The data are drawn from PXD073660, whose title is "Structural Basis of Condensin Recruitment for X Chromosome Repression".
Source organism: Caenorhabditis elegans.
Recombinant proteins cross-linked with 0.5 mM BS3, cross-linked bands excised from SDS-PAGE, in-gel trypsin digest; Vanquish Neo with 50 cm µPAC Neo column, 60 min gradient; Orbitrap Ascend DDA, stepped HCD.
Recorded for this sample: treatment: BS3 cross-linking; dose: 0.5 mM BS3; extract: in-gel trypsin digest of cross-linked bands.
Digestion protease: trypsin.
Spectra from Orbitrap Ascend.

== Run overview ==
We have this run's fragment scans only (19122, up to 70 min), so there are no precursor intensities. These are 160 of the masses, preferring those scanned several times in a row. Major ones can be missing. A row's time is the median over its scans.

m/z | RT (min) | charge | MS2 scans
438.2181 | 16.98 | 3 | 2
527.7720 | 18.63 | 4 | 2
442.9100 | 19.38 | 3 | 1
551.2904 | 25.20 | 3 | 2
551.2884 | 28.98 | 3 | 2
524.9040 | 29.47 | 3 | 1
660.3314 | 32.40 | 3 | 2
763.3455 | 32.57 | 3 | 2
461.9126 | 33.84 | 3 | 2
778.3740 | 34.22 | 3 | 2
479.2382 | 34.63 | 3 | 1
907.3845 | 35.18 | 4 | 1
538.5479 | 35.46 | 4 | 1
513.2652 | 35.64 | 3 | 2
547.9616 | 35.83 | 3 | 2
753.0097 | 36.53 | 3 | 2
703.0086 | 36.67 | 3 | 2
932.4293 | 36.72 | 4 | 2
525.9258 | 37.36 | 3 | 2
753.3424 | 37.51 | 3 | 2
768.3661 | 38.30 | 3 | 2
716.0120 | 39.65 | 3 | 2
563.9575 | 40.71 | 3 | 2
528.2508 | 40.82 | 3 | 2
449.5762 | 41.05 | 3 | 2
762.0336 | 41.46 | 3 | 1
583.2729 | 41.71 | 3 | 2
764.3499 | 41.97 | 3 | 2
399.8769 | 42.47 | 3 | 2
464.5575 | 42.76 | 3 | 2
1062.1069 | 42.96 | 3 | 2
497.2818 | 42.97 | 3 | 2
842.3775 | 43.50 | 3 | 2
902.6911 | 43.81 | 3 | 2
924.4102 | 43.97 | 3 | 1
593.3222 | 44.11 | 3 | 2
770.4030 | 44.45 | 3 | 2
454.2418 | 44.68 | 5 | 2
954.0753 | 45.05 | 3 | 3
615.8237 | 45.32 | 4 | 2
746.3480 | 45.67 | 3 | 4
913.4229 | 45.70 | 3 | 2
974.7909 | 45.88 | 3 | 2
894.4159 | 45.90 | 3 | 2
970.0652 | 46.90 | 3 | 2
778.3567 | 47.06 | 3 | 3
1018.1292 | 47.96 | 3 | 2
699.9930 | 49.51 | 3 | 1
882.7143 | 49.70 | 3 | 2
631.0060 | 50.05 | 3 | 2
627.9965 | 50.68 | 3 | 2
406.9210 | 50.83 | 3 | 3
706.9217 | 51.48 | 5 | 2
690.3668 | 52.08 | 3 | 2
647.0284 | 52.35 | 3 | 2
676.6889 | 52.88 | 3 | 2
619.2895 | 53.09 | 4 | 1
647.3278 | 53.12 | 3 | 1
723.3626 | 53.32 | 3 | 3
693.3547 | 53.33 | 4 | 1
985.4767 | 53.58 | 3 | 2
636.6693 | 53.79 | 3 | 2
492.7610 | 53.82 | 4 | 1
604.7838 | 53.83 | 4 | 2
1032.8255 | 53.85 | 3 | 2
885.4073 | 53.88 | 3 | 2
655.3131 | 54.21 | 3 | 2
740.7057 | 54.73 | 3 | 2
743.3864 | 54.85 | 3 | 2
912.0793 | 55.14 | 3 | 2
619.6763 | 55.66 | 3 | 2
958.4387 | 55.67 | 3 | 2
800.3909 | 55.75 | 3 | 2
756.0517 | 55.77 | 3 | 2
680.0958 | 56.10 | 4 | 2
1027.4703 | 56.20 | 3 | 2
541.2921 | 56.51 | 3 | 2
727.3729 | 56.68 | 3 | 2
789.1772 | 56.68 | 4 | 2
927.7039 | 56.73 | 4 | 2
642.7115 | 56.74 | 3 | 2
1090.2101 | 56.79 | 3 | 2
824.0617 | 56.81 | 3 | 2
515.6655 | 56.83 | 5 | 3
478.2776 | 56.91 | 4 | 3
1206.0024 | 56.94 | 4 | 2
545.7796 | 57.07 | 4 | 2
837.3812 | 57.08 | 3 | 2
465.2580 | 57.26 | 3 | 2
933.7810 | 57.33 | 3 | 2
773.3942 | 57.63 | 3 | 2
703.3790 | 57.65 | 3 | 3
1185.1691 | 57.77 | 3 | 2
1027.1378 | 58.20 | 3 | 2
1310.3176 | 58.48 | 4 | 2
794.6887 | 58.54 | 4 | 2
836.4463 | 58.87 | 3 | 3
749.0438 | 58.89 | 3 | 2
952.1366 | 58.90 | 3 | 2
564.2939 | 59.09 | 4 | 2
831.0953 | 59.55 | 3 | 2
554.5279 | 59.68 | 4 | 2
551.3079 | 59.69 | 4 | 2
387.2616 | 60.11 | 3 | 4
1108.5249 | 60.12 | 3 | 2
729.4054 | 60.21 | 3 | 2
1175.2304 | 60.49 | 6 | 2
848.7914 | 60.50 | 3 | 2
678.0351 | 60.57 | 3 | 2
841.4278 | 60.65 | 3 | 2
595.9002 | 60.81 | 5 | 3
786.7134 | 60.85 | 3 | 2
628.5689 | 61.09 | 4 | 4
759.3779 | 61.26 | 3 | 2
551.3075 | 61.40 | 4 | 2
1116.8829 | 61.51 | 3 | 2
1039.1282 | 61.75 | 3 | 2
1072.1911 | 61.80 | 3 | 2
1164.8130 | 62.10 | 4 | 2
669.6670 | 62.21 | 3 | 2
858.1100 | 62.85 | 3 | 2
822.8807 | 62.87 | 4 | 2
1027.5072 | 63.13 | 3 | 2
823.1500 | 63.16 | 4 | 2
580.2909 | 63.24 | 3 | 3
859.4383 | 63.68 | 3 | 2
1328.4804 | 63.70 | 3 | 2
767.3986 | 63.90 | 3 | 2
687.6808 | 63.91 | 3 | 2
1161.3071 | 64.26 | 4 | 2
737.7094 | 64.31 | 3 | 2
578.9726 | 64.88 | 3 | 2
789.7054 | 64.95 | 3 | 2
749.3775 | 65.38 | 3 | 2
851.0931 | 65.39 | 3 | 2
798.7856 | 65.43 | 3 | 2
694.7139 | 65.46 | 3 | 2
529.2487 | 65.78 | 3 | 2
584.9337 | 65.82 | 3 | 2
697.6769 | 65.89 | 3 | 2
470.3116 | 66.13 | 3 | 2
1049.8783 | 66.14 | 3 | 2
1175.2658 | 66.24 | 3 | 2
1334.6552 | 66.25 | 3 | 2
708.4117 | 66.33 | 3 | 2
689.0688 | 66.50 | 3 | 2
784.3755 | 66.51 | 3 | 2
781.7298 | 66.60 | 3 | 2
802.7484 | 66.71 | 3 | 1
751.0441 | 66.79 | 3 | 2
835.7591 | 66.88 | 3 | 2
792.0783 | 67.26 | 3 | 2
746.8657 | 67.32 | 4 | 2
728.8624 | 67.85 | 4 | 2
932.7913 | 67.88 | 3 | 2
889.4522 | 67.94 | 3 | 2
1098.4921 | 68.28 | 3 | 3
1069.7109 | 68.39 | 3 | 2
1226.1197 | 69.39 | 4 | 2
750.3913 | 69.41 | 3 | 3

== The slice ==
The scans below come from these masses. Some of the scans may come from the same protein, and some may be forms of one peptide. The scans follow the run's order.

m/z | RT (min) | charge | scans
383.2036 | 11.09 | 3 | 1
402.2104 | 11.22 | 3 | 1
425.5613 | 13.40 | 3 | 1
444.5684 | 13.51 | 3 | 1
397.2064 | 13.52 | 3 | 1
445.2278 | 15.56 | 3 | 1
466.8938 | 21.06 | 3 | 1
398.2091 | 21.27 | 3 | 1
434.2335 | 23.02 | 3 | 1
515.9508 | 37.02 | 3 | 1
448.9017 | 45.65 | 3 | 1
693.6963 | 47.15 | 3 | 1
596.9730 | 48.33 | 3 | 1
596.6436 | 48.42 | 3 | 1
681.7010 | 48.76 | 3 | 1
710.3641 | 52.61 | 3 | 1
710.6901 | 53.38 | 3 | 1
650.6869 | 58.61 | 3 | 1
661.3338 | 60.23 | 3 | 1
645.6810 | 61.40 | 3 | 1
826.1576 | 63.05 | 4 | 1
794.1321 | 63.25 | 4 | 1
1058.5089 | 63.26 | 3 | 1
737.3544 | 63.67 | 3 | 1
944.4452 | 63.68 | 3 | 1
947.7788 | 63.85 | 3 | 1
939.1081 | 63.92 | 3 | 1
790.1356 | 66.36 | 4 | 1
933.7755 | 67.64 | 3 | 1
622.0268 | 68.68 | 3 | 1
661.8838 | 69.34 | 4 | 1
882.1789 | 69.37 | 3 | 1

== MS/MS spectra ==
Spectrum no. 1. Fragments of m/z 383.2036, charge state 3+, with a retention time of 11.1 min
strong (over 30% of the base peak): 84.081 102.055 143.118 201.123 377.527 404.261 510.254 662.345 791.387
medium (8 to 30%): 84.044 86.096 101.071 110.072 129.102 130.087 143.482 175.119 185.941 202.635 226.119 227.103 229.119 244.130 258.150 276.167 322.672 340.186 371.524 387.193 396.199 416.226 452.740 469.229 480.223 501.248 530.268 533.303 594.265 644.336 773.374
Proposed peptide: KDLEEETRK
Assignment confidence: 0.99
Matched peaks: 84.044 E-H2O immonium, 84.081 K-NH3 immonium, 86.096 L/I immonium, 102.055 E immonium, 129.102 y1-H2O, 130.087 y1-NH3, 201.123 int(DL-CO), 202.635 y3++, 226.119 b2-H2O, 227.103 b2-NH3, 229.119 int(DL), 244.130 b2, 258.150 y4-H2O++, 322.672 y5-H2O++, 340.186 b3-NH3, 377.527 parent-NH3+++, 387.193 y6-H2O++, 396.199 y6++, 404.261 y3, 452.740 y7++, 469.229 b4-NH3, 501.248 b8++, 510.254 y8++, 533.303 y4, 644.336 y5-H2O, 662.345 y5, 773.374 y6-H2O, 791.387 y6

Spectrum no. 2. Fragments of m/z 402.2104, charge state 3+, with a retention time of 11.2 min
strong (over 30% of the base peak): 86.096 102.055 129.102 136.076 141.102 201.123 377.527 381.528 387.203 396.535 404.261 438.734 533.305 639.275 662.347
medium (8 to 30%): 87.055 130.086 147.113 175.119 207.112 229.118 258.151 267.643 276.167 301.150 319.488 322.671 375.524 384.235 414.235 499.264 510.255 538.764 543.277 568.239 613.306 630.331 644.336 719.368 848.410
Proposed peptide: KD[Carbamidomethyl]LEEETRK
Assignment confidence: 0.40
Also possible: K[Carbamidomethyl]DLEEETRK, probability 0.25; [Carbamidomethyl]-KDLEEETRK, probability 0.10; something else, probability 0.25
Matched peaks (best match): 86.096 L/I immonium, 102.055 E immonium, 129.102 y1-H2O, 130.086 y1-NH3, 147.113 y1, 258.151 y4-H2O++, 301.150 b2, 322.671 y5-H2O++, 396.535 parent-NH3+++, 404.261 y3, 414.235 b3, 533.305 y4, 538.764 y8++, 543.277 b4, 644.336 y5-H2O, 662.347 y5

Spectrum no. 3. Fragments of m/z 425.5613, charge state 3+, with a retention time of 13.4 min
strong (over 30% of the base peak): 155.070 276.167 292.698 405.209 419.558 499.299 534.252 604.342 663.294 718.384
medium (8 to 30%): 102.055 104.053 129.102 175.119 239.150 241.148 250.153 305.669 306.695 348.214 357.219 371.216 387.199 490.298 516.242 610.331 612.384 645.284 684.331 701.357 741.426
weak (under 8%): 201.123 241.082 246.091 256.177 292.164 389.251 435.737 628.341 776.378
Proposed peptide: VRKDLEEETR
Assignment confidence: 0.99
Matched peaks: 102.055 E immonium, 175.119 y1, 239.150 b2-NH3, 241.148 b4-H2O++, 250.153 b4++, 256.177 b2, 276.167 y2, 306.695 b5++, 371.216 b6++, 387.199 y3-H2O, 405.209 y3, 419.558 parent-H2O+++, 435.737 b7++, 499.299 b4, 516.242 y4-H2O, 534.252 y4, 612.384 b5, 645.284 y5-H2O, 663.294 y5, 741.426 b6, 776.378 y6

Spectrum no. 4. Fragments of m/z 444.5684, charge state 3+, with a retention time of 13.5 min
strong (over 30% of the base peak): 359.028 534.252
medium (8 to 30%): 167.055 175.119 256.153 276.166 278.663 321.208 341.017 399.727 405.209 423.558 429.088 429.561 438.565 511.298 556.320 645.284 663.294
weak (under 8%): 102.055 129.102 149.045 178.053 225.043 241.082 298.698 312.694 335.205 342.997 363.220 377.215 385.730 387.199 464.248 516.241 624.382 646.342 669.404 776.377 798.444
Against scan 3, the neutral mass is about 57.02 Da heavier. Shared peaks include scan 3's y1, y2, y3, y4, y5 and y6. Moved by the same mass, divided by the ion's charge: scan 3's b4 to 556.320, b4++ to 278.663, b5 to 669.404, b5++ to 335.205, b6 to 798.444.
Proposed peptide: [Carbamidomethyl]-VRKDLEEETR
Assignment confidence: 0.70
Also possible: something else, probability 0.30
Matched peaks: 102.055 E immonium, 129.102 a1, 175.119 y1, 276.166 y2, 278.663 b4++, 335.205 b5++, 387.199 y3-H2O, 399.727 b6++, 405.209 y3, 438.565 parent-H2O+++, 464.248 b7++, 516.241 y4-H2O, 534.252 y4, 556.320 b4, 645.284 y5-H2O, 663.294 y5, 669.404 b5, 776.377 y6, 798.444 b6

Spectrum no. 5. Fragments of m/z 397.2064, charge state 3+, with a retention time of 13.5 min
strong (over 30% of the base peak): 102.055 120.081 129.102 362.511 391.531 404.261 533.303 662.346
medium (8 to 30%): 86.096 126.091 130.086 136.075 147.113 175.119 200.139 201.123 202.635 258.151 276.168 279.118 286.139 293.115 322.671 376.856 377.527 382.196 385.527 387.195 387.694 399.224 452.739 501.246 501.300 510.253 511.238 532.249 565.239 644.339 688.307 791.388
Relative to scan 1, the neutral mass is about 42.01 Da heavier. The peaks in common include that scan's y3, y3++, y4, y5, y6, y7++ and y8++. Shifted by that mass: scan 1's b2 to 286.139.
Proposed peptide: [Acetyl]-KDLEEETRK
Assignment confidence: 0.90
Matched peaks: 86.096 L/I immonium, 102.055 E immonium, 129.102 y1-H2O, 130.086 y1-NH3, 147.113 y1, 202.635 y3++, 258.151 y4-H2O++, 286.139 b2, 322.671 y5-H2O++, 382.196 b3-NH3, 387.195 y6-H2O++, 391.531 parent-NH3+++, 399.224 b3, 404.261 y3, 452.739 y7++, 501.246 y8-H2O++, 510.253 y8++, 511.238 b4-NH3, 533.303 y4, 644.339 y5-H2O, 662.346 y5, 791.388 y6

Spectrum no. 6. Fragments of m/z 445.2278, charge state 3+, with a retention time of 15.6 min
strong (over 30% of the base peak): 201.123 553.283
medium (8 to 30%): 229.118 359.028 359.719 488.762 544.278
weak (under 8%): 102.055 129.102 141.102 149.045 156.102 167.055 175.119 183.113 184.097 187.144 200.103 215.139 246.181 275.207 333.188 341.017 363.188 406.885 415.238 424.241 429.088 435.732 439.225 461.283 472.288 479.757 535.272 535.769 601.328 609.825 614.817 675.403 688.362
Proposed peptide: DLEEETRKTGR
Assignment confidence: 0.99
Matched peaks: 102.055 E immonium, 175.119 y1, 201.123 a2, 229.118 b2, 333.188 y3, 359.719 y6++, 406.885 y10+++, 415.238 y7-H2O++, 424.241 y7++, 439.225 parent-H2O+++, 461.283 y4, 479.757 y8-H2O++, 488.762 y8++, 544.278 y9-H2O++, 553.283 y9++, 609.825 y10++

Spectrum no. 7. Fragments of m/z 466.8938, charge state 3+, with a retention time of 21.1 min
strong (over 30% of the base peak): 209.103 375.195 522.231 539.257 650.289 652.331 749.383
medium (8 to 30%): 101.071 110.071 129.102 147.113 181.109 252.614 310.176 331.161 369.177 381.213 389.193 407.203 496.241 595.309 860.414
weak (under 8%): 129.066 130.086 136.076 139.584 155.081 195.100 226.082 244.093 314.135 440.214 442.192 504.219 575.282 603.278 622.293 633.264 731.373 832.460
Proposed peptide: HAPTDQPGVDAYK
Assignment confidence: 0.99
Matched peaks: 101.071 Q immonium, 110.071 H immonium, 129.102 y1-H2O, 130.086 y1-NH3, 136.076 Y immonium, 147.113 y1, 155.081 int(PG), 181.109 a2, 195.100 b4-H2O++, 209.103 b2, 244.093 int(DQ), 252.614 b5-H2O++, 310.176 y2, 314.135 int(PTD), 369.177 int(PGVD), 375.195 y7++, 381.213 y3, 389.193 b4-H2O, 407.203 b4, 440.214 int(PGVDA), 442.192 int(PTDQ), 496.241 y4, 504.219 b5-H2O, 522.231 b5, 595.309 y5, 603.278 int(PGVDAY), 622.293 a6, 633.264 b6-NH3, 650.289 b6, 652.331 y6, 731.373 y7-H2O, 749.383 y7, 860.414 y8-NH3

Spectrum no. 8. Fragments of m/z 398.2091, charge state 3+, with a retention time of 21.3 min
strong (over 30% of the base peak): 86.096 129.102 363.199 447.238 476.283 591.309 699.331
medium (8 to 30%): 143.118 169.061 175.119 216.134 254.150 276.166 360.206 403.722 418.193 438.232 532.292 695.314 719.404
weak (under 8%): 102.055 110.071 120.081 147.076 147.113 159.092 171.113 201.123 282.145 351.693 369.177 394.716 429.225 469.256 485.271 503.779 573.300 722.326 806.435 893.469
Proposed peptide: EGISSKDLSTR
Assignment confidence: 0.99
Matched peaks: 86.096 L/I immonium, 102.055 a1, 143.118 int(GI-CO), 169.061 b2-H2O, 171.113 int(GI), 175.119 y1, 201.123 int(IS), 216.134 int(SK), 276.166 y2, 282.145 b3-H2O, 351.693 y6-NH3++, 360.206 y6++, 363.199 y3, 369.177 b4-H2O, 394.716 y7-H2O++, 403.722 y7++, 418.193 int(SSKD), 438.232 y8-H2O++, 447.238 y8++, 476.283 y4, 503.779 y9++, 532.292 y10++, 573.300 y5-H2O, 591.309 y5, 699.331 b7-H2O, 719.404 y6, 806.435 y7, 893.469 y8

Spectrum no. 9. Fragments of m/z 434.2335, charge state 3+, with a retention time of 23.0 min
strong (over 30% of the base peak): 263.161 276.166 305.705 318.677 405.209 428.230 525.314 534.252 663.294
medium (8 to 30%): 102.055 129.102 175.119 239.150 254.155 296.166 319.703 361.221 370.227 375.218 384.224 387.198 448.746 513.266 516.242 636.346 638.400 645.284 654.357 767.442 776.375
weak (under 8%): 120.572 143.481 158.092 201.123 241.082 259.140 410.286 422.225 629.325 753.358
Against scan 3, this peptide measures about 26.02 Da heavier. Shared peaks include scan 3's y1, y2, y3, y4, y5 and y6. Moved by the same mass, divided by the ion's charge: scan 3's b4 to 525.314, b4++ to 263.161, b5 to 638.400, b5++ to 319.703, b6 to 767.442.
Proposed peptide: [Delta:H(2)C(2)]-VRKDLEEETR
Assignment confidence: 0.90
Matched peaks: 102.055 E immonium, 158.092 y1-NH3, 175.119 y1, 254.155 b4-H2O++, 259.140 y2-NH3, 263.161 b4++, 276.166 y2, 319.703 b5++, 375.218 b6-H2O++, 384.224 b6++, 387.198 y3-H2O, 405.209 y3, 410.286 b3, 428.230 parent-H2O+++, 448.746 b7++, 513.266 b8++, 516.242 y4-H2O, 525.314 b4, 534.252 y4, 638.400 b5, 645.284 y5-H2O, 663.294 y5, 767.442 b6, 776.375 y6

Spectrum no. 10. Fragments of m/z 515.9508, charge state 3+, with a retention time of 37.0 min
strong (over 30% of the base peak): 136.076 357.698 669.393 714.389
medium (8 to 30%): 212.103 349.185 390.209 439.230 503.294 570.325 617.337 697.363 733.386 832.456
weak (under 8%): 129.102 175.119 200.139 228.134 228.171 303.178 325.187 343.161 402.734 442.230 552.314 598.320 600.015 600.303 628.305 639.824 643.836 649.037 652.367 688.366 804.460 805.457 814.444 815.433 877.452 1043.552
Proposed peptide: VKNLDVYPNISQR
Assignment confidence: 0.98
Matched peaks: 136.076 Y immonium, 175.119 y1, 200.139 int(NL-CO), 212.103 int(PN), 228.134 int(NL), 228.171 b2, 303.178 y2, 325.187 b3-NH3, 343.161 int(NLD), 349.185 y6-NH3++, 357.698 y6++, 390.209 y3, 439.230 y7++, 442.230 int(NLDV), 503.294 y4, 552.314 b5-H2O, 570.325 b5, 617.337 y5, 652.367 b6-NH3, 669.393 b6, 697.363 y6-NH3, 714.389 y6, 804.460 a7, 814.444 b7-H2O, 815.433 b7-NH3, 832.456 b7, 877.452 y7, 1043.552 b9

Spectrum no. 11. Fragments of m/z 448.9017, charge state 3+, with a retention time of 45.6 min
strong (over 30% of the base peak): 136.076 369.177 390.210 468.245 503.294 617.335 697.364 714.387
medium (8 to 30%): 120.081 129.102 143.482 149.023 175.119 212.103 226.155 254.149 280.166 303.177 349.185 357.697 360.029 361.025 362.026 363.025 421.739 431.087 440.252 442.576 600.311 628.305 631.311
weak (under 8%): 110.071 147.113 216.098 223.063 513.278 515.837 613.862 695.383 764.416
Compared with scan 10, this peptide measures about 201.15 Da lighter. Recurring here: scan 10's y1, y2, y3, y4, y5, y6 and y6++. Shifted by that mass: scan 10's b5 to 369.177 (b3 here), b6 to 468.245 (b4 here), b7 to 631.311 (b5 here).
Proposed peptide: [Delta:H(2)C(2)]-NLDVYPNISQR
Assignment confidence: 0.90
Matched peaks: 136.076 Y immonium, 175.119 y1, 212.103 int(PN), 216.098 int(SQ), 226.155 a2, 254.149 b2, 303.177 y2, 349.185 y6-NH3++, 357.697 y6++, 369.177 b3, 390.210 y3, 440.252 a4, 468.245 b4, 503.294 y4, 600.311 y5-NH3, 617.335 y5, 631.311 b5, 697.364 y6-NH3, 714.387 y6

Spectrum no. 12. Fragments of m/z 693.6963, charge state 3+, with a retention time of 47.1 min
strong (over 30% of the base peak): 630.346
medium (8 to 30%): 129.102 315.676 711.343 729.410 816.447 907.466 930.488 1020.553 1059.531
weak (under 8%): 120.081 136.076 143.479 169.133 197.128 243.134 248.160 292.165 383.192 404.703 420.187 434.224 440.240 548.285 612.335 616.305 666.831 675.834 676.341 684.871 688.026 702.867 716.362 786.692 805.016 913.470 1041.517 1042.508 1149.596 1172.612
Proposed peptide: YKSGQFPVIENSVPVGETK
Assignment confidence: 0.99
Matched peaks: 120.081 F immonium, 129.102 y1-H2O, 136.076 Y immonium, 169.133 int(PV-CO), 197.128 int(PV), 243.134 int(IE), 248.160 y2, 292.165 b2, 315.676 y6++, 383.192 int(PVGE), 404.703 b7++, 420.187 int(SGQF), 434.224 y4, 612.335 y6-H2O, 630.346 y6, 666.831 b12-H2O++, 675.834 b12++, 676.341 b12++ isotope, 684.871 y13++, 688.026 parent-NH3+++, 711.343 b6, 716.362 b13-H2O++, 729.410 y7, 816.447 y8, 907.466 b8, 913.470 y9-NH3, 930.488 y9, 1020.553 b9, 1041.517 y10-H2O, 1042.508 y10-NH3, 1059.531 y10, 1149.596 b10, 1172.612 y11

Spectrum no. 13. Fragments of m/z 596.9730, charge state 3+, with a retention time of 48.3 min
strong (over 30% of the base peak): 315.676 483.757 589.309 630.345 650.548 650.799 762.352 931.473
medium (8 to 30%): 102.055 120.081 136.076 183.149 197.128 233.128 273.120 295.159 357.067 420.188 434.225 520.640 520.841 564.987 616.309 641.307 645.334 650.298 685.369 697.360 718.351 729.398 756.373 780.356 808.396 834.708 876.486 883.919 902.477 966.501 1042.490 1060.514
Compared with scan 12, the neutral mass is about 290.17 Da lighter. Shared peaks include scan 12's y4, y6 and y6++.
Proposed peptide: SGQFPVIEN[Deamidated]SVPVGETK
Assignment confidence: 0.98
Matched peaks: 102.055 E immonium, 120.081 F immonium, 273.120 b3, 315.676 y6++, 420.188 b4, 434.225 y4, 616.309 b6, 630.345 y6, 685.369 y13++, 729.398 b7, 931.473 y9, 1042.490 b10-H2O

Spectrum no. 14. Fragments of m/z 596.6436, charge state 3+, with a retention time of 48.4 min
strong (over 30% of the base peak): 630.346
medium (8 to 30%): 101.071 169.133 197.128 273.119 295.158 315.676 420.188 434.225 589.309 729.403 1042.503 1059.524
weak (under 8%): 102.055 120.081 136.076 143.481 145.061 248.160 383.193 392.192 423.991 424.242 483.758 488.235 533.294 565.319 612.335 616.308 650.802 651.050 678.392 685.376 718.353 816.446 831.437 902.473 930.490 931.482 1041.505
Compared with scan 13, this peptide measures about 0.99 Da lighter. Recurring here: that scan's b3, b4, b6, y4, y6 and y6++. Moved by the same mass: scan 13's y9 to 930.490.
Proposed peptide: SGQFPVIENSVPVGETK
Assignment confidence: 0.99
Matched peaks: 101.071 Q immonium, 102.055 E immonium, 120.081 F immonium, 145.061 b2, 169.133 int(PV-CO), 197.128 int(PV), 248.160 y2, 273.119 b3, 315.676 y6++, 383.193 int(PVGE), 392.192 a4, 420.188 b4, 434.225 y4, 533.294 y5, 612.335 y6-H2O, 616.308 b6, 630.346 y6, 816.446 y8, 930.490 y9, 1041.505 b10-H2O, 1042.503 b10-H2O isotope

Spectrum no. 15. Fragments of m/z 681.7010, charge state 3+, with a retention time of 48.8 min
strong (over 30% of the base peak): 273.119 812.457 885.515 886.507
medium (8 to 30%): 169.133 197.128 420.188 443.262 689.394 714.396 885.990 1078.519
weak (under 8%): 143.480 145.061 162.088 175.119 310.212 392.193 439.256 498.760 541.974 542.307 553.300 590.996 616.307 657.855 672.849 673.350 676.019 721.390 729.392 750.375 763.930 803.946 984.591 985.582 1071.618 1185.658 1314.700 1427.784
Against scan 14, the neutral mass is about 255.17 Da heavier. Recurring here: scan 14's b2, b3, b4 and b6. Moved by the same mass, divided by the ion's charge: that scan's y4 to 689.394 (y6 here), y6 to 885.515 (y8 here), y6++ to 443.262 (y8++ here), y8 to 1071.618 (y10 here), y9 to 1185.658 (y11 here).
Proposed peptide: SGQFPVIENSVPVGETKVR
Assignment confidence: 0.99
Matched peaks: 145.061 b2, 169.133 int(PV-CO), 175.119 y1, 197.128 int(PV), 273.119 b3, 310.212 int(PVI), 392.193 a4, 420.188 b4, 439.256 int(PVIE), 443.262 y8++, 553.300 int(PVIEN), 590.996 y16+++, 616.307 b6, 657.855 y12++, 676.019 parent-NH3+++, 689.394 y6, 714.396 y13++, 729.392 b7, 763.930 y14++, 803.946 y15-NH3++, 812.457 y15++, 885.515 y8, 885.990 y16++, 984.591 y9, 1071.618 y10, 1185.658 y11, 1314.700 y12, 1427.784 y13

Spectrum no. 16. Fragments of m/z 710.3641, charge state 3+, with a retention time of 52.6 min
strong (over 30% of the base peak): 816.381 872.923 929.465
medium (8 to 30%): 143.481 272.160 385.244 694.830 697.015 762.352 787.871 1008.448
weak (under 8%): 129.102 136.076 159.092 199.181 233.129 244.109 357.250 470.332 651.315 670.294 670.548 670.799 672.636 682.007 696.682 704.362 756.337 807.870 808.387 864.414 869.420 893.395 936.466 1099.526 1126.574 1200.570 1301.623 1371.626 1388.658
Proposed peptide: TGILLGWSTTYQNRYNNK
Assignment confidence: 0.99
Matched peaks: 129.102 y1-H2O, 136.076 Y immonium, 159.092 W immonium, 244.109 int(GW), 272.160 b3, 357.250 a4, 385.244 b4, 651.315 y10++, 694.830 y11++, 704.362 parent-H2O+++, 787.871 y12++, 807.870 y13-NH3++, 816.381 y13++, 864.414 y14-NH3++, 872.923 y14++, 929.465 y15++, 936.466 y7, 1099.526 y8, 1200.570 y9, 1301.623 y10, 1371.626 y11-NH3, 1388.658 y11

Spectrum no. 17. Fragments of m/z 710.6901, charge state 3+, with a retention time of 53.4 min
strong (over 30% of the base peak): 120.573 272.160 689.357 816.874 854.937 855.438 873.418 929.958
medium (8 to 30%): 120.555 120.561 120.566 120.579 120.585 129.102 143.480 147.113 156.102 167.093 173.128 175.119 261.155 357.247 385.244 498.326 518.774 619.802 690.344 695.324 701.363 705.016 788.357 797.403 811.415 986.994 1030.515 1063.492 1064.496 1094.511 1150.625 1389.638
Proposed peptide: TGILLGWSTTYQN[Deamidated]RYNNK
Assignment confidence: 0.35
Also possible: TGILLGWSTTYQNRYN[Deamidated]NK, probability 0.30; TGILLGWSTTYQ[Deamidated]NRYNNK, probability 0.20; something else, probability 0.15
Matched peaks (best match): 129.102 y1-H2O, 147.113 y1, 261.155 y2, 272.160 b3, 357.247 a4, 385.244 b4, 498.326 b5, 695.324 y11++, 705.016 parent-NH3+++, 788.357 y12++, 816.874 y13++, 873.418 y14++, 929.958 y15++, 1389.638 y11

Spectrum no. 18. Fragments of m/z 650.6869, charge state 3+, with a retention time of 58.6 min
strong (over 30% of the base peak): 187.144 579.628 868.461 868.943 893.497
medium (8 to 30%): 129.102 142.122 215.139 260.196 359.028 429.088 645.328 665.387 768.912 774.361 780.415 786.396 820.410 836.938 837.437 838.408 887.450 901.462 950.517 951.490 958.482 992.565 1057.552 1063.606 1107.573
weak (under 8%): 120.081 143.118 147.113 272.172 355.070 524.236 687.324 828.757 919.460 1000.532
Proposed peptide: TISDK[Carbamidomethyl]DGIAVIDLYELK
Assignment confidence: 0.40
Also possible: TISDKD[Carbamidomethyl]GIAVIDLYELK, probability 0.15; TISD[Carbamidomethyl]KDGIAVIDLYELK, probability 0.15; something else, probability 0.30
Matched peaks (best match): 129.102 y1-H2O, 147.113 y1, 187.144 a2, 215.139 b2, 260.196 y2, 665.387 y5, 774.361 b7, 780.415 y6, 868.461 y15++, 887.450 b8, 893.497 y7, 958.482 b9, 992.565 y8, 1057.552 b10, 1063.606 y9

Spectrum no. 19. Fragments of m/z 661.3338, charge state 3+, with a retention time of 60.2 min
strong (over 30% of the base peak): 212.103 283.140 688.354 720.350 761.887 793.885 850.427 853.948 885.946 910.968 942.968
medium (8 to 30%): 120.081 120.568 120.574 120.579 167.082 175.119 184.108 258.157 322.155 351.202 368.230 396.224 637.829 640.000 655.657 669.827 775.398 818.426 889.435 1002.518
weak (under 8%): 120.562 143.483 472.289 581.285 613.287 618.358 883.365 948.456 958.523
Proposed peptide: PNALFTLFNDRIEEM[Oxidation]R
Assignment confidence: 0.99
Matched peaks: 120.081 F immonium, 175.119 y1, 184.108 a2, 212.103 b2, 258.157 y2-CH4SO, 283.140 b3, 322.155 y2, 368.230 a4, 396.224 b4, 581.285 y9-CH4SO++, 613.287 y9++, 637.829 y10-CH4SO++, 640.000 parent-CH4SO+++, 655.657 parent-NH3+++, 669.827 y10++, 688.354 y11-CH4SO++, 720.350 y11++, 761.887 y12-CH4SO++, 793.885 y12++, 818.426 y13-CH4SO++, 850.427 y13++, 853.948 y14-CH4SO++, 885.946 y14++, 910.968 y15-CH4SO++, 942.968 y15++

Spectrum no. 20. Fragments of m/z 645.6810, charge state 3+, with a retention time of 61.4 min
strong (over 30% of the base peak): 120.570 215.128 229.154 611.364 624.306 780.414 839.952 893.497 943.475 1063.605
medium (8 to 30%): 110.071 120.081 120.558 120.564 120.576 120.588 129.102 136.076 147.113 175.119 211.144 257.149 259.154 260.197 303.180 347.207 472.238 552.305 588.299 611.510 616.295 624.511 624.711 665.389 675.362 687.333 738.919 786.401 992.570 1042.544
Proposed peptide: [Acetyl]-TISDKDGIAVIDLYELK
Assignment confidence: 0.55
Also possible: something else, probability 0.45
Matched peaks: 129.102 y1-H2O, 136.076 Y immonium, 147.113 y1, 229.154 a2, 257.149 b2, 260.197 y2, 472.238 b9++, 552.305 y4, 665.389 y5, 738.919 y13++, 780.414 y6, 839.952 y15++, 893.497 y7, 943.475 b9, 992.570 y8, 1042.544 b10, 1063.605 y9

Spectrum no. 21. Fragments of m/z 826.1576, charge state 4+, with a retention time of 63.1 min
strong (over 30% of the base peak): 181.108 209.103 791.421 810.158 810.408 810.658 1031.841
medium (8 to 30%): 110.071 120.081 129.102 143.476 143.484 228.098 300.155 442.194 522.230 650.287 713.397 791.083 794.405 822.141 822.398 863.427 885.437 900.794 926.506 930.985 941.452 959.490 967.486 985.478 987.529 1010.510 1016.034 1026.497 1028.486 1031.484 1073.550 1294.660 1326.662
Proposed peptide: HAPTDQPGVDAYKQM[Oxidation]LISM[Dioxidation]LMNVFYQKK
Assignment confidence: 0.15
Also possible: HAPTDQPGVDAYKQMLISM[Dioxidation]LM[Oxidation]NVFYQKK, probability 0.10; HAPTDQPGVDAYKQM[Oxidation]LISMLM[Dioxidation]NVFYQKK, probability 0.10; something else, probability 0.65
Matched peaks (best match): 110.071 H immonium, 120.081 F immonium, 129.102 y1-H2O, 181.108 a2, 209.103 b2, 442.194 int(PTDQ), 522.230 b5, 650.287 b6, 713.397 y5, 810.158 parent-CH4SO++++, 810.408 parent-CH4SO++++ isotope, 810.658 parent-CH4SO++++ 2nd isotope, 926.506 y7, 941.452 b17++, 1031.841 y26+++, 1294.660 y22-CH4SO++, 1326.662 y22++

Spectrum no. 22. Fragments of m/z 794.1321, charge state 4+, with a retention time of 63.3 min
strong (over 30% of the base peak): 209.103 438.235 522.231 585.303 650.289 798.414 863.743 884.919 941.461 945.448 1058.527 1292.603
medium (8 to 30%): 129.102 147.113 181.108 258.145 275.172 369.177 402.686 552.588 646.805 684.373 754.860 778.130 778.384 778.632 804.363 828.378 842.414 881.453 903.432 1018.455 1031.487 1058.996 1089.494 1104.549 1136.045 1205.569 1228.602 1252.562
Compared with scan 7, this peptide measures about 1774.84 Da heavier. The peaks in common include that scan's b2, b5, b6 and y1.
Proposed peptide: HAPTDQPGVDAYKQM[Oxidation]LISM[Dioxidation]LMNVFYQK
Assignment confidence: 0.55
Also possible: HAPTDQPGVDAYKQM[Oxidation]LISMLM[Dioxidation]NVFYQK, probability 0.35
Matched peaks (best match): 129.102 y1-H2O, 147.113 y1, 181.108 a2, 209.103 b2, 258.145 y2-NH3, 275.172 y2, 369.177 int(PGVD), 402.686 b8++, 438.235 y3, 522.231 b5, 552.588 b15+++, 585.303 y4, 646.805 y10++, 650.289 b6, 684.373 y5, 754.860 b14++, 778.130 parent-CH4SO++++, 778.384 parent-CH4SO++++ isotope, 778.632 parent-CH4SO++++ 2nd isotope, 798.414 y6, 804.363 b8, 828.378 b15++, 863.743 b23+++, 884.919 b16++, 903.432 b9, 941.461 b17++, 1018.455 b10, 1089.494 b11, 1136.045 y18++, 1205.569 y9, 1252.562 b12, 1292.603 y10

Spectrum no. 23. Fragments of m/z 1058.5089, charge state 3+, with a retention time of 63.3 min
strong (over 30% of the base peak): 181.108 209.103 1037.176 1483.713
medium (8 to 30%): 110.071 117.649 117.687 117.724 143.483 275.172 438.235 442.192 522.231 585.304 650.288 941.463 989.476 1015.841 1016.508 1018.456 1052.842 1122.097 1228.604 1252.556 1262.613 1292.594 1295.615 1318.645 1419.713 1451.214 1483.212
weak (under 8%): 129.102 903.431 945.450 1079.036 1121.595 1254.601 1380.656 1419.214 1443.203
Proposed peptide: HAPTDQPGVDAYKQM[Oxidation]LISMLM[Dioxidation]NVFYQK
Assignment confidence: 0.25
Also possible: HAPTDQPGVDAYKQM[Oxidation]LISM[Dioxidation]LMNVFYQK, probability 0.15; something else, probability 0.60
Matched peaks (best match): 110.071 H immonium, 129.102 y1-H2O, 181.108 a2, 209.103 b2, 275.172 y2, 438.235 y3, 442.192 int(PTDQ), 522.231 b5, 585.304 y4, 650.288 b6, 903.431 b9, 941.463 b17++, 1018.456 b10, 1037.176 parent-CH4SO+++, 1052.842 parent-NH3+++, 1252.556 b12, 1262.613 y21++, 1292.594 y10, 1380.656 b13, 1451.214 y25-CH4SO++, 1483.212 y25++, 1483.713 y25++ isotope

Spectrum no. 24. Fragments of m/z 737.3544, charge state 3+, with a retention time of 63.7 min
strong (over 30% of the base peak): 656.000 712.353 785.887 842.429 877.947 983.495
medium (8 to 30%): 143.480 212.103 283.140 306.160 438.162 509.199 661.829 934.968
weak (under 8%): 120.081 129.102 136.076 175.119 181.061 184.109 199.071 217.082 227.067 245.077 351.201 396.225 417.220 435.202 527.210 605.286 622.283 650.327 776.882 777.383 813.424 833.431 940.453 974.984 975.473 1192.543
Proposed peptide: EDPNALFTLFNDRIEEMR
Assignment confidence: 0.99
Matched peaks: 120.081 F immonium, 175.119 y1, 184.109 int(PN-CO), 212.103 int(PN), 217.082 a2, 227.067 b2-H2O, 245.077 b2, 283.140 int(PNA), 306.160 y2, 396.225 int(PNAL), 417.220 y6++, 435.202 y3, 438.162 b4-H2O, 509.199 b5-H2O, 527.210 b5, 605.286 y9++, 622.283 b6-H2O, 656.000 y16+++, 661.829 y10++, 712.353 y11++, 776.882 y12-H2O++, 777.383 y12-H2O++ isotope, 785.887 y12++, 833.431 y6, 842.429 y13++, 877.947 y14++, 934.968 y15++, 974.984 y16-NH3++, 983.495 y16++, 1192.543 y9-NH3

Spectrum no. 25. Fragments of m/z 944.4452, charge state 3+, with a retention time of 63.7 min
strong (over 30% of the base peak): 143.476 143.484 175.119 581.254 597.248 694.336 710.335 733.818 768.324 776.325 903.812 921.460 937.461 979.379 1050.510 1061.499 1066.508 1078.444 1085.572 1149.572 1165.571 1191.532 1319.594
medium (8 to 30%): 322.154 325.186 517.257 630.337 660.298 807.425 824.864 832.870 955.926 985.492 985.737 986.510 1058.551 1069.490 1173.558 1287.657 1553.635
Proposed peptide: ADYEDHTFVLQM[Dioxidation]SIVENIIC[Carbamidomethyl]VM[Oxidation]R
Assignment confidence: 0.85
Also possible: something else, probability 0.15
Matched peaks: 175.119 y1, 322.154 y2, 517.257 y4-CH4SO, 581.254 y4, 630.337 y5-CH4SO, 660.298 b11++, 694.336 y5, 776.325 b13-H2O++, 807.425 y6, 832.870 b14-H2O++, 921.460 y7, 955.926 b16++, 979.379 b8, 986.510 y8-CH4SO, 1050.510 y8, 1069.490 b18++, 1078.444 b9, 1085.572 y9-CH4SO, 1149.572 y9, 1191.532 b10, 1319.594 b11

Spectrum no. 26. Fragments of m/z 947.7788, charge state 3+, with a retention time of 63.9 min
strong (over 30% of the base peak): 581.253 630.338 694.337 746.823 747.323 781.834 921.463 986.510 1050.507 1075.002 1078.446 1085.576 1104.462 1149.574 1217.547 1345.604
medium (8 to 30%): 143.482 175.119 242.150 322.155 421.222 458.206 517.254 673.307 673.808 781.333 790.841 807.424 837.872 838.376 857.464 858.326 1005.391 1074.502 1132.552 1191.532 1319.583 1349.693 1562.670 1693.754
Proposed peptide: no reliable match

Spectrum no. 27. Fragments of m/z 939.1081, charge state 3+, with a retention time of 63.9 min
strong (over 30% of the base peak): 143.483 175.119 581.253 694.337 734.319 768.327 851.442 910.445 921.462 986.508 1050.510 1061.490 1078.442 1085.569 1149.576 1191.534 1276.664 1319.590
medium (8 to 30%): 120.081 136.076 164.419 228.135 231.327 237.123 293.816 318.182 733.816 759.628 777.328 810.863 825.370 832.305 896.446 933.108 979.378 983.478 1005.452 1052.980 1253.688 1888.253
Against scan 25, this peptide measures about 16.01 Da lighter. The peaks in common include scan 25's b10, b11, y1, y4, y5, y7, y8 and y9. Shifted by that mass, divided by the ion's charge: scan 25's b18++ to 1061.490.
Proposed peptide: ADYEDHTFVLQM[Oxidation]SIVENIIC[Carbamidomethyl]VM[Oxidation]R
Assignment confidence: 0.99
Matched peaks: 120.081 F immonium, 136.076 Y immonium, 175.119 y1, 228.135 int(NI), 581.253 y4, 694.337 y5, 733.816 b12++, 734.319 b12++ isotope, 768.327 b13-H2O++, 777.328 b13++, 825.370 b14-NH3++, 832.305 b7, 921.462 y7, 933.108 parent-H2O+++, 979.378 b8, 986.508 y8-CH4SO, 1050.510 y8, 1052.980 b18-NH3++, 1061.490 b18++, 1078.442 b9, 1085.569 y9-CH4SO, 1149.576 y9, 1191.534 b10, 1319.590 b11

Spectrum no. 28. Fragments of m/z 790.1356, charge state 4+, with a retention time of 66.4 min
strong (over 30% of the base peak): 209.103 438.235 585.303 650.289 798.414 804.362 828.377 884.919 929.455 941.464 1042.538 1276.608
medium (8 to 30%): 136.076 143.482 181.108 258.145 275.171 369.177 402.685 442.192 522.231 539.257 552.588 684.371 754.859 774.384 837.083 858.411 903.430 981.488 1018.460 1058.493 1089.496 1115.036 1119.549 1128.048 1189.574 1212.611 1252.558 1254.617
Relative to scan 7, the neutral mass is about 1758.85 Da heavier. Shared peaks include that scan's b2, b5 and b6. Shifted by that mass, divided by the ion's charge: that scan's y7++ to 1254.617 (y21++ here).
Proposed peptide: HAPTDQPGVDAYKQM[Oxidation]LISM[Oxidation]LMNVFYQK
Assignment confidence: 0.99
Matched peaks: 136.076 Y immonium, 181.108 a2, 209.103 b2, 258.145 y2-NH3, 275.171 y2, 369.177 int(PGVD), 402.685 b8++, 438.235 y3, 442.192 int(PTDQ), 522.231 b5, 552.588 b15+++, 585.303 y4, 650.289 b6, 684.371 y5, 754.859 b14++, 798.414 y6, 804.362 b8, 828.377 b15++, 858.411 b23+++, 884.919 b16++, 903.430 b9, 929.455 y7, 941.464 b17++, 1018.460 b10, 1042.538 y8, 1058.493 b19++, 1089.496 b11, 1115.036 b20++, 1128.048 y18++, 1189.574 y9, 1212.611 y10-CH4SO, 1252.558 b12, 1254.617 y21++, 1276.608 y10

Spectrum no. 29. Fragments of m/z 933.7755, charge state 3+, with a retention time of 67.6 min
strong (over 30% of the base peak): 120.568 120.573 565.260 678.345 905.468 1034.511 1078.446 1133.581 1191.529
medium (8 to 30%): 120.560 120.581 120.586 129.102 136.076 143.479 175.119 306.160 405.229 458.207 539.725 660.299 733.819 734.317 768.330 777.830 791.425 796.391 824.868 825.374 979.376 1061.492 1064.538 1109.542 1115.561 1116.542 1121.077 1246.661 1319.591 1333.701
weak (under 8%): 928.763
Against scan 27, this peptide measures about 16.00 Da lighter. Recurring here: that scan's b8, b9, b10, b11, b12++, b18++ and y1. Shifted by that mass: that scan's y4 to 565.260, y5 to 678.345, y7 to 905.468, y8 to 1034.511, y9 to 1133.581.
Proposed peptide: ADYEDHTFVLQM[Oxidation]SIVENIIC[Carbamidomethyl]VMR
Assignment confidence: 0.99
Matched peaks: 136.076 Y immonium, 175.119 y1, 306.160 y2, 405.229 y3, 539.725 b9++, 565.260 y4, 660.299 b11++, 678.345 y5, 733.819 b12++, 734.317 b12++ isotope, 768.330 b13-H2O++, 791.425 y6, 796.391 y13-NH3++, 824.868 b14-H2O++, 825.374 b14-H2O++ isotope, 905.468 y7, 979.376 b8, 1034.511 y8, 1061.492 b18++, 1078.446 b9, 1115.561 y9-H2O, 1116.542 y9-NH3, 1133.581 y9, 1191.529 b10, 1246.661 y10, 1319.591 b11, 1333.701 y11

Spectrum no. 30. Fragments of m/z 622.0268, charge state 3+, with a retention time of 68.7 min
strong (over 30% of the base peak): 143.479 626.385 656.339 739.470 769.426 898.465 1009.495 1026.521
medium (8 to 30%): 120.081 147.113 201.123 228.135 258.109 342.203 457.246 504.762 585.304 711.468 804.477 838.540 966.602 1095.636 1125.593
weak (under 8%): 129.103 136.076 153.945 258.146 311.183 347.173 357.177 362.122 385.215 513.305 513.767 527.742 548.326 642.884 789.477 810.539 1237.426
Proposed peptide: K[Carbamidomethyl]VIDLIVQELAQFYK
Assignment confidence: 0.35
Also possible: KVID[Carbamidomethyl]LIVQELAQFYK, probability 0.30; [Carbamidomethyl]-KVIDLIVQELAQFYK, probability 0.10; something else, probability 0.25
Matched peaks (best match): 120.081 F immonium, 129.103 y1-H2O, 136.076 Y immonium, 147.113 y1, 228.135 int(VQ), 258.109 int(QE), 342.203 int(IDL), 347.173 int(AQF), 357.177 int(VQE), 385.215 y6++, 457.246 y3, 504.762 y8-H2O++, 513.305 b4, 513.767 y8++, 548.326 b9++, 585.304 y4, 626.385 b5, 656.339 y5, 739.470 b6, 769.426 y6, 838.540 b7, 898.465 y7, 966.602 b8, 1009.495 y8-NH3, 1026.521 y8, 1095.636 b9, 1125.593 y9

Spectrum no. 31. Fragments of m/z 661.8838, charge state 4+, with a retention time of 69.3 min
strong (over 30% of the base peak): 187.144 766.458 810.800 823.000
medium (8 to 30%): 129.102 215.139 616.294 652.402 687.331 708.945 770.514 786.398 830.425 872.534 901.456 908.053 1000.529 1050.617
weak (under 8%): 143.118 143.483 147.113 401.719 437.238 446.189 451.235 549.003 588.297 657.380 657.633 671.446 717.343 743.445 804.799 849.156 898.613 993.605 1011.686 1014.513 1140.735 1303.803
Proposed peptide: TISDKDGIAVIDLYELKVLNALLK
Assignment confidence: 0.99
Matched peaks: 129.102 y1-H2O, 147.113 y1, 187.144 y3++, 215.139 b2, 446.189 int(SDKD), 451.235 b9++, 549.003 y14+++, 652.402 y11++, 657.380 parent-H2O++++, 657.633 parent-NH3++++, 671.446 y6, 708.945 y12++, 717.343 b7, 743.445 y20+++, 766.458 y13++, 770.514 y7, 810.800 y22+++, 823.000 y14++, 830.425 b8, 872.534 y15++, 898.613 y8, 901.456 b9, 908.053 y16++, 1000.529 b10, 1011.686 y9, 1050.617 y19++, 1140.735 y10, 1303.803 y11

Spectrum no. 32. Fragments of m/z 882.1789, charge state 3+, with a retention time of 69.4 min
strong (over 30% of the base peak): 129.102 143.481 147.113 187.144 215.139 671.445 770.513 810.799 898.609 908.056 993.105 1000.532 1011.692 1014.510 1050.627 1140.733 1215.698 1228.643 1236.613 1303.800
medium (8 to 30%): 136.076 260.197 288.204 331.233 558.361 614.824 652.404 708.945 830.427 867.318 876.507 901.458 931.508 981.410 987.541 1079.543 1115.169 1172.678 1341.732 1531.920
Same neutral mass as scan 31, in a different charge state and at about the same time. Shared peaks include that scan's y9, y10, y11, y11++, y12++, y16++, y19++ and y22+++.
Proposed peptide: TISDKDGIAVIDLYELKVLNALLK
Assignment confidence: 0.99
Matched peaks: 129.102 y1-H2O, 136.076 Y immonium, 147.113 y1, 187.144 y3++, 215.139 b2, 260.197 y2, 558.361 y5, 614.824 b12++, 652.404 y11++, 671.445 y6, 708.945 y12++, 770.513 y7, 810.799 y22+++, 830.427 b8, 876.507 parent-NH3+++, 898.609 y8, 901.458 b9, 908.056 y16++, 987.541 b18++, 993.105 y18++, 1000.532 b10, 1011.692 y9, 1050.627 y19++, 1140.733 y10, 1215.698 y22++, 1228.643 b12, 1303.800 y11, 1341.732 b13, 1531.920 y13

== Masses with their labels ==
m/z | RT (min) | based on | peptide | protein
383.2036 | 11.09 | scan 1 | KDLEEETRK | capg-1
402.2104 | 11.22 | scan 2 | KD[Carbamidomethyl]LEEETRK (only a guess) | capg-1, if the peptide is right
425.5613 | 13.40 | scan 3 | VRKDLEEETR | capg-1
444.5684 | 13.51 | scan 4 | [Carbamidomethyl]-VRKDLEEETR (uncertain) | capg-1, if the peptide is right
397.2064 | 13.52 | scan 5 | [Acetyl]-KDLEEETRK | capg-1
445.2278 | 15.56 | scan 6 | DLEEETRKTGR | capg-1
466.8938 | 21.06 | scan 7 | HAPTDQPGVDAYK | capg-1
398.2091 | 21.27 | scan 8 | EGISSKDLSTR | capg-1
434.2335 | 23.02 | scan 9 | [Delta:H(2)C(2)]-VRKDLEEETR | capg-1
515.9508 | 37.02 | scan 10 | VKNLDVYPNISQR | capg-1
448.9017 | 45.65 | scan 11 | [Delta:H(2)C(2)]-NLDVYPNISQR | capg-1
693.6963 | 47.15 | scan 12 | YKSGQFPVIENSVPVGETK | capg-1
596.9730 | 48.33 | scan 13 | SGQFPVIEN[Deamidated]SVPVGETK | capg-1
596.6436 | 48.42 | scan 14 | SGQFPVIENSVPVGETK | capg-1
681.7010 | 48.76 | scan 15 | SGQFPVIENSVPVGETKVR | capg-1
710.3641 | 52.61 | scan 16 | TGILLGWSTTYQNRYNNK | capg-1
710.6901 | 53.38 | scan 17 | TGILLGWSTTYQN[Deamidated]RYNNK (site uncertain) | capg-1
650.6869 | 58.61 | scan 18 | TISDK[Carbamidomethyl]DGIAVIDLYELK (only a guess) | capg-1, if the peptide is right
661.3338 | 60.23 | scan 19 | PNALFTLFNDRIEEM[Oxidation]R | capg-1
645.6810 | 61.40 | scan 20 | [Acetyl]-TISDKDGIAVIDLYELK (uncertain) | capg-1, if the peptide is right
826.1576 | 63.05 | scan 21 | HAPTDQPGVDAYKQM[Oxidation]LISM[Dioxidation]LMNVFYQKK (only a guess) | capg-1, if the peptide is right
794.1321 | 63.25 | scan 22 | HAPTDQPGVDAYKQM[Oxidation]LISM[Dioxidation]LMNVFYQK (site uncertain) | capg-1
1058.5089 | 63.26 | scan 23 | HAPTDQPGVDAYKQM[Oxidation]LISMLM[Dioxidation]NVFYQK (only a guess) | capg-1, if the peptide is right
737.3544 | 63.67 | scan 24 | EDPNALFTLFNDRIEEMR | capg-1
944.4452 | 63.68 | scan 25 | ADYEDHTFVLQM[Dioxidation]SIVENIIC[Carbamidomethyl]VM[Oxidation]R | capg-1
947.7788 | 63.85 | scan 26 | no label | -
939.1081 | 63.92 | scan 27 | ADYEDHTFVLQM[Oxidation]SIVENIIC[Carbamidomethyl]VM[Oxidation]R | capg-1
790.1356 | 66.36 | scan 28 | HAPTDQPGVDAYKQM[Oxidation]LISM[Oxidation]LMNVFYQK | capg-1
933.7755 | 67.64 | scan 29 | ADYEDHTFVLQM[Oxidation]SIVENIIC[Carbamidomethyl]VMR | capg-1
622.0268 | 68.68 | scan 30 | K[Carbamidomethyl]VIDLIVQELAQFYK (only a guess) | capg-1, if the peptide is right
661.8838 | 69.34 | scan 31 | TISDKDGIAVIDLYELKVLNALLK | capg-1
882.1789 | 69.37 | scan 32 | TISDKDGIAVIDLYELKVLNALLK | capg-1

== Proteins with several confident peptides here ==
- Scans 1, 3, 5, 6, 7, 8, 9, 10, 11, 12, 13, 14, 15, 16, 17, 19, 22, 24, 25, 27, 28, 29, 31 and 32: 16 peptides of Condensin complex subunit capg-1 (capg-1, G5EFJ4). These scans cover residues 548-610, 626-643, 646-678, 680-721 and 724-734 of its 1153 residues. Scans 2, 4, 18, 20, 21, 23 and 30 may belong here too.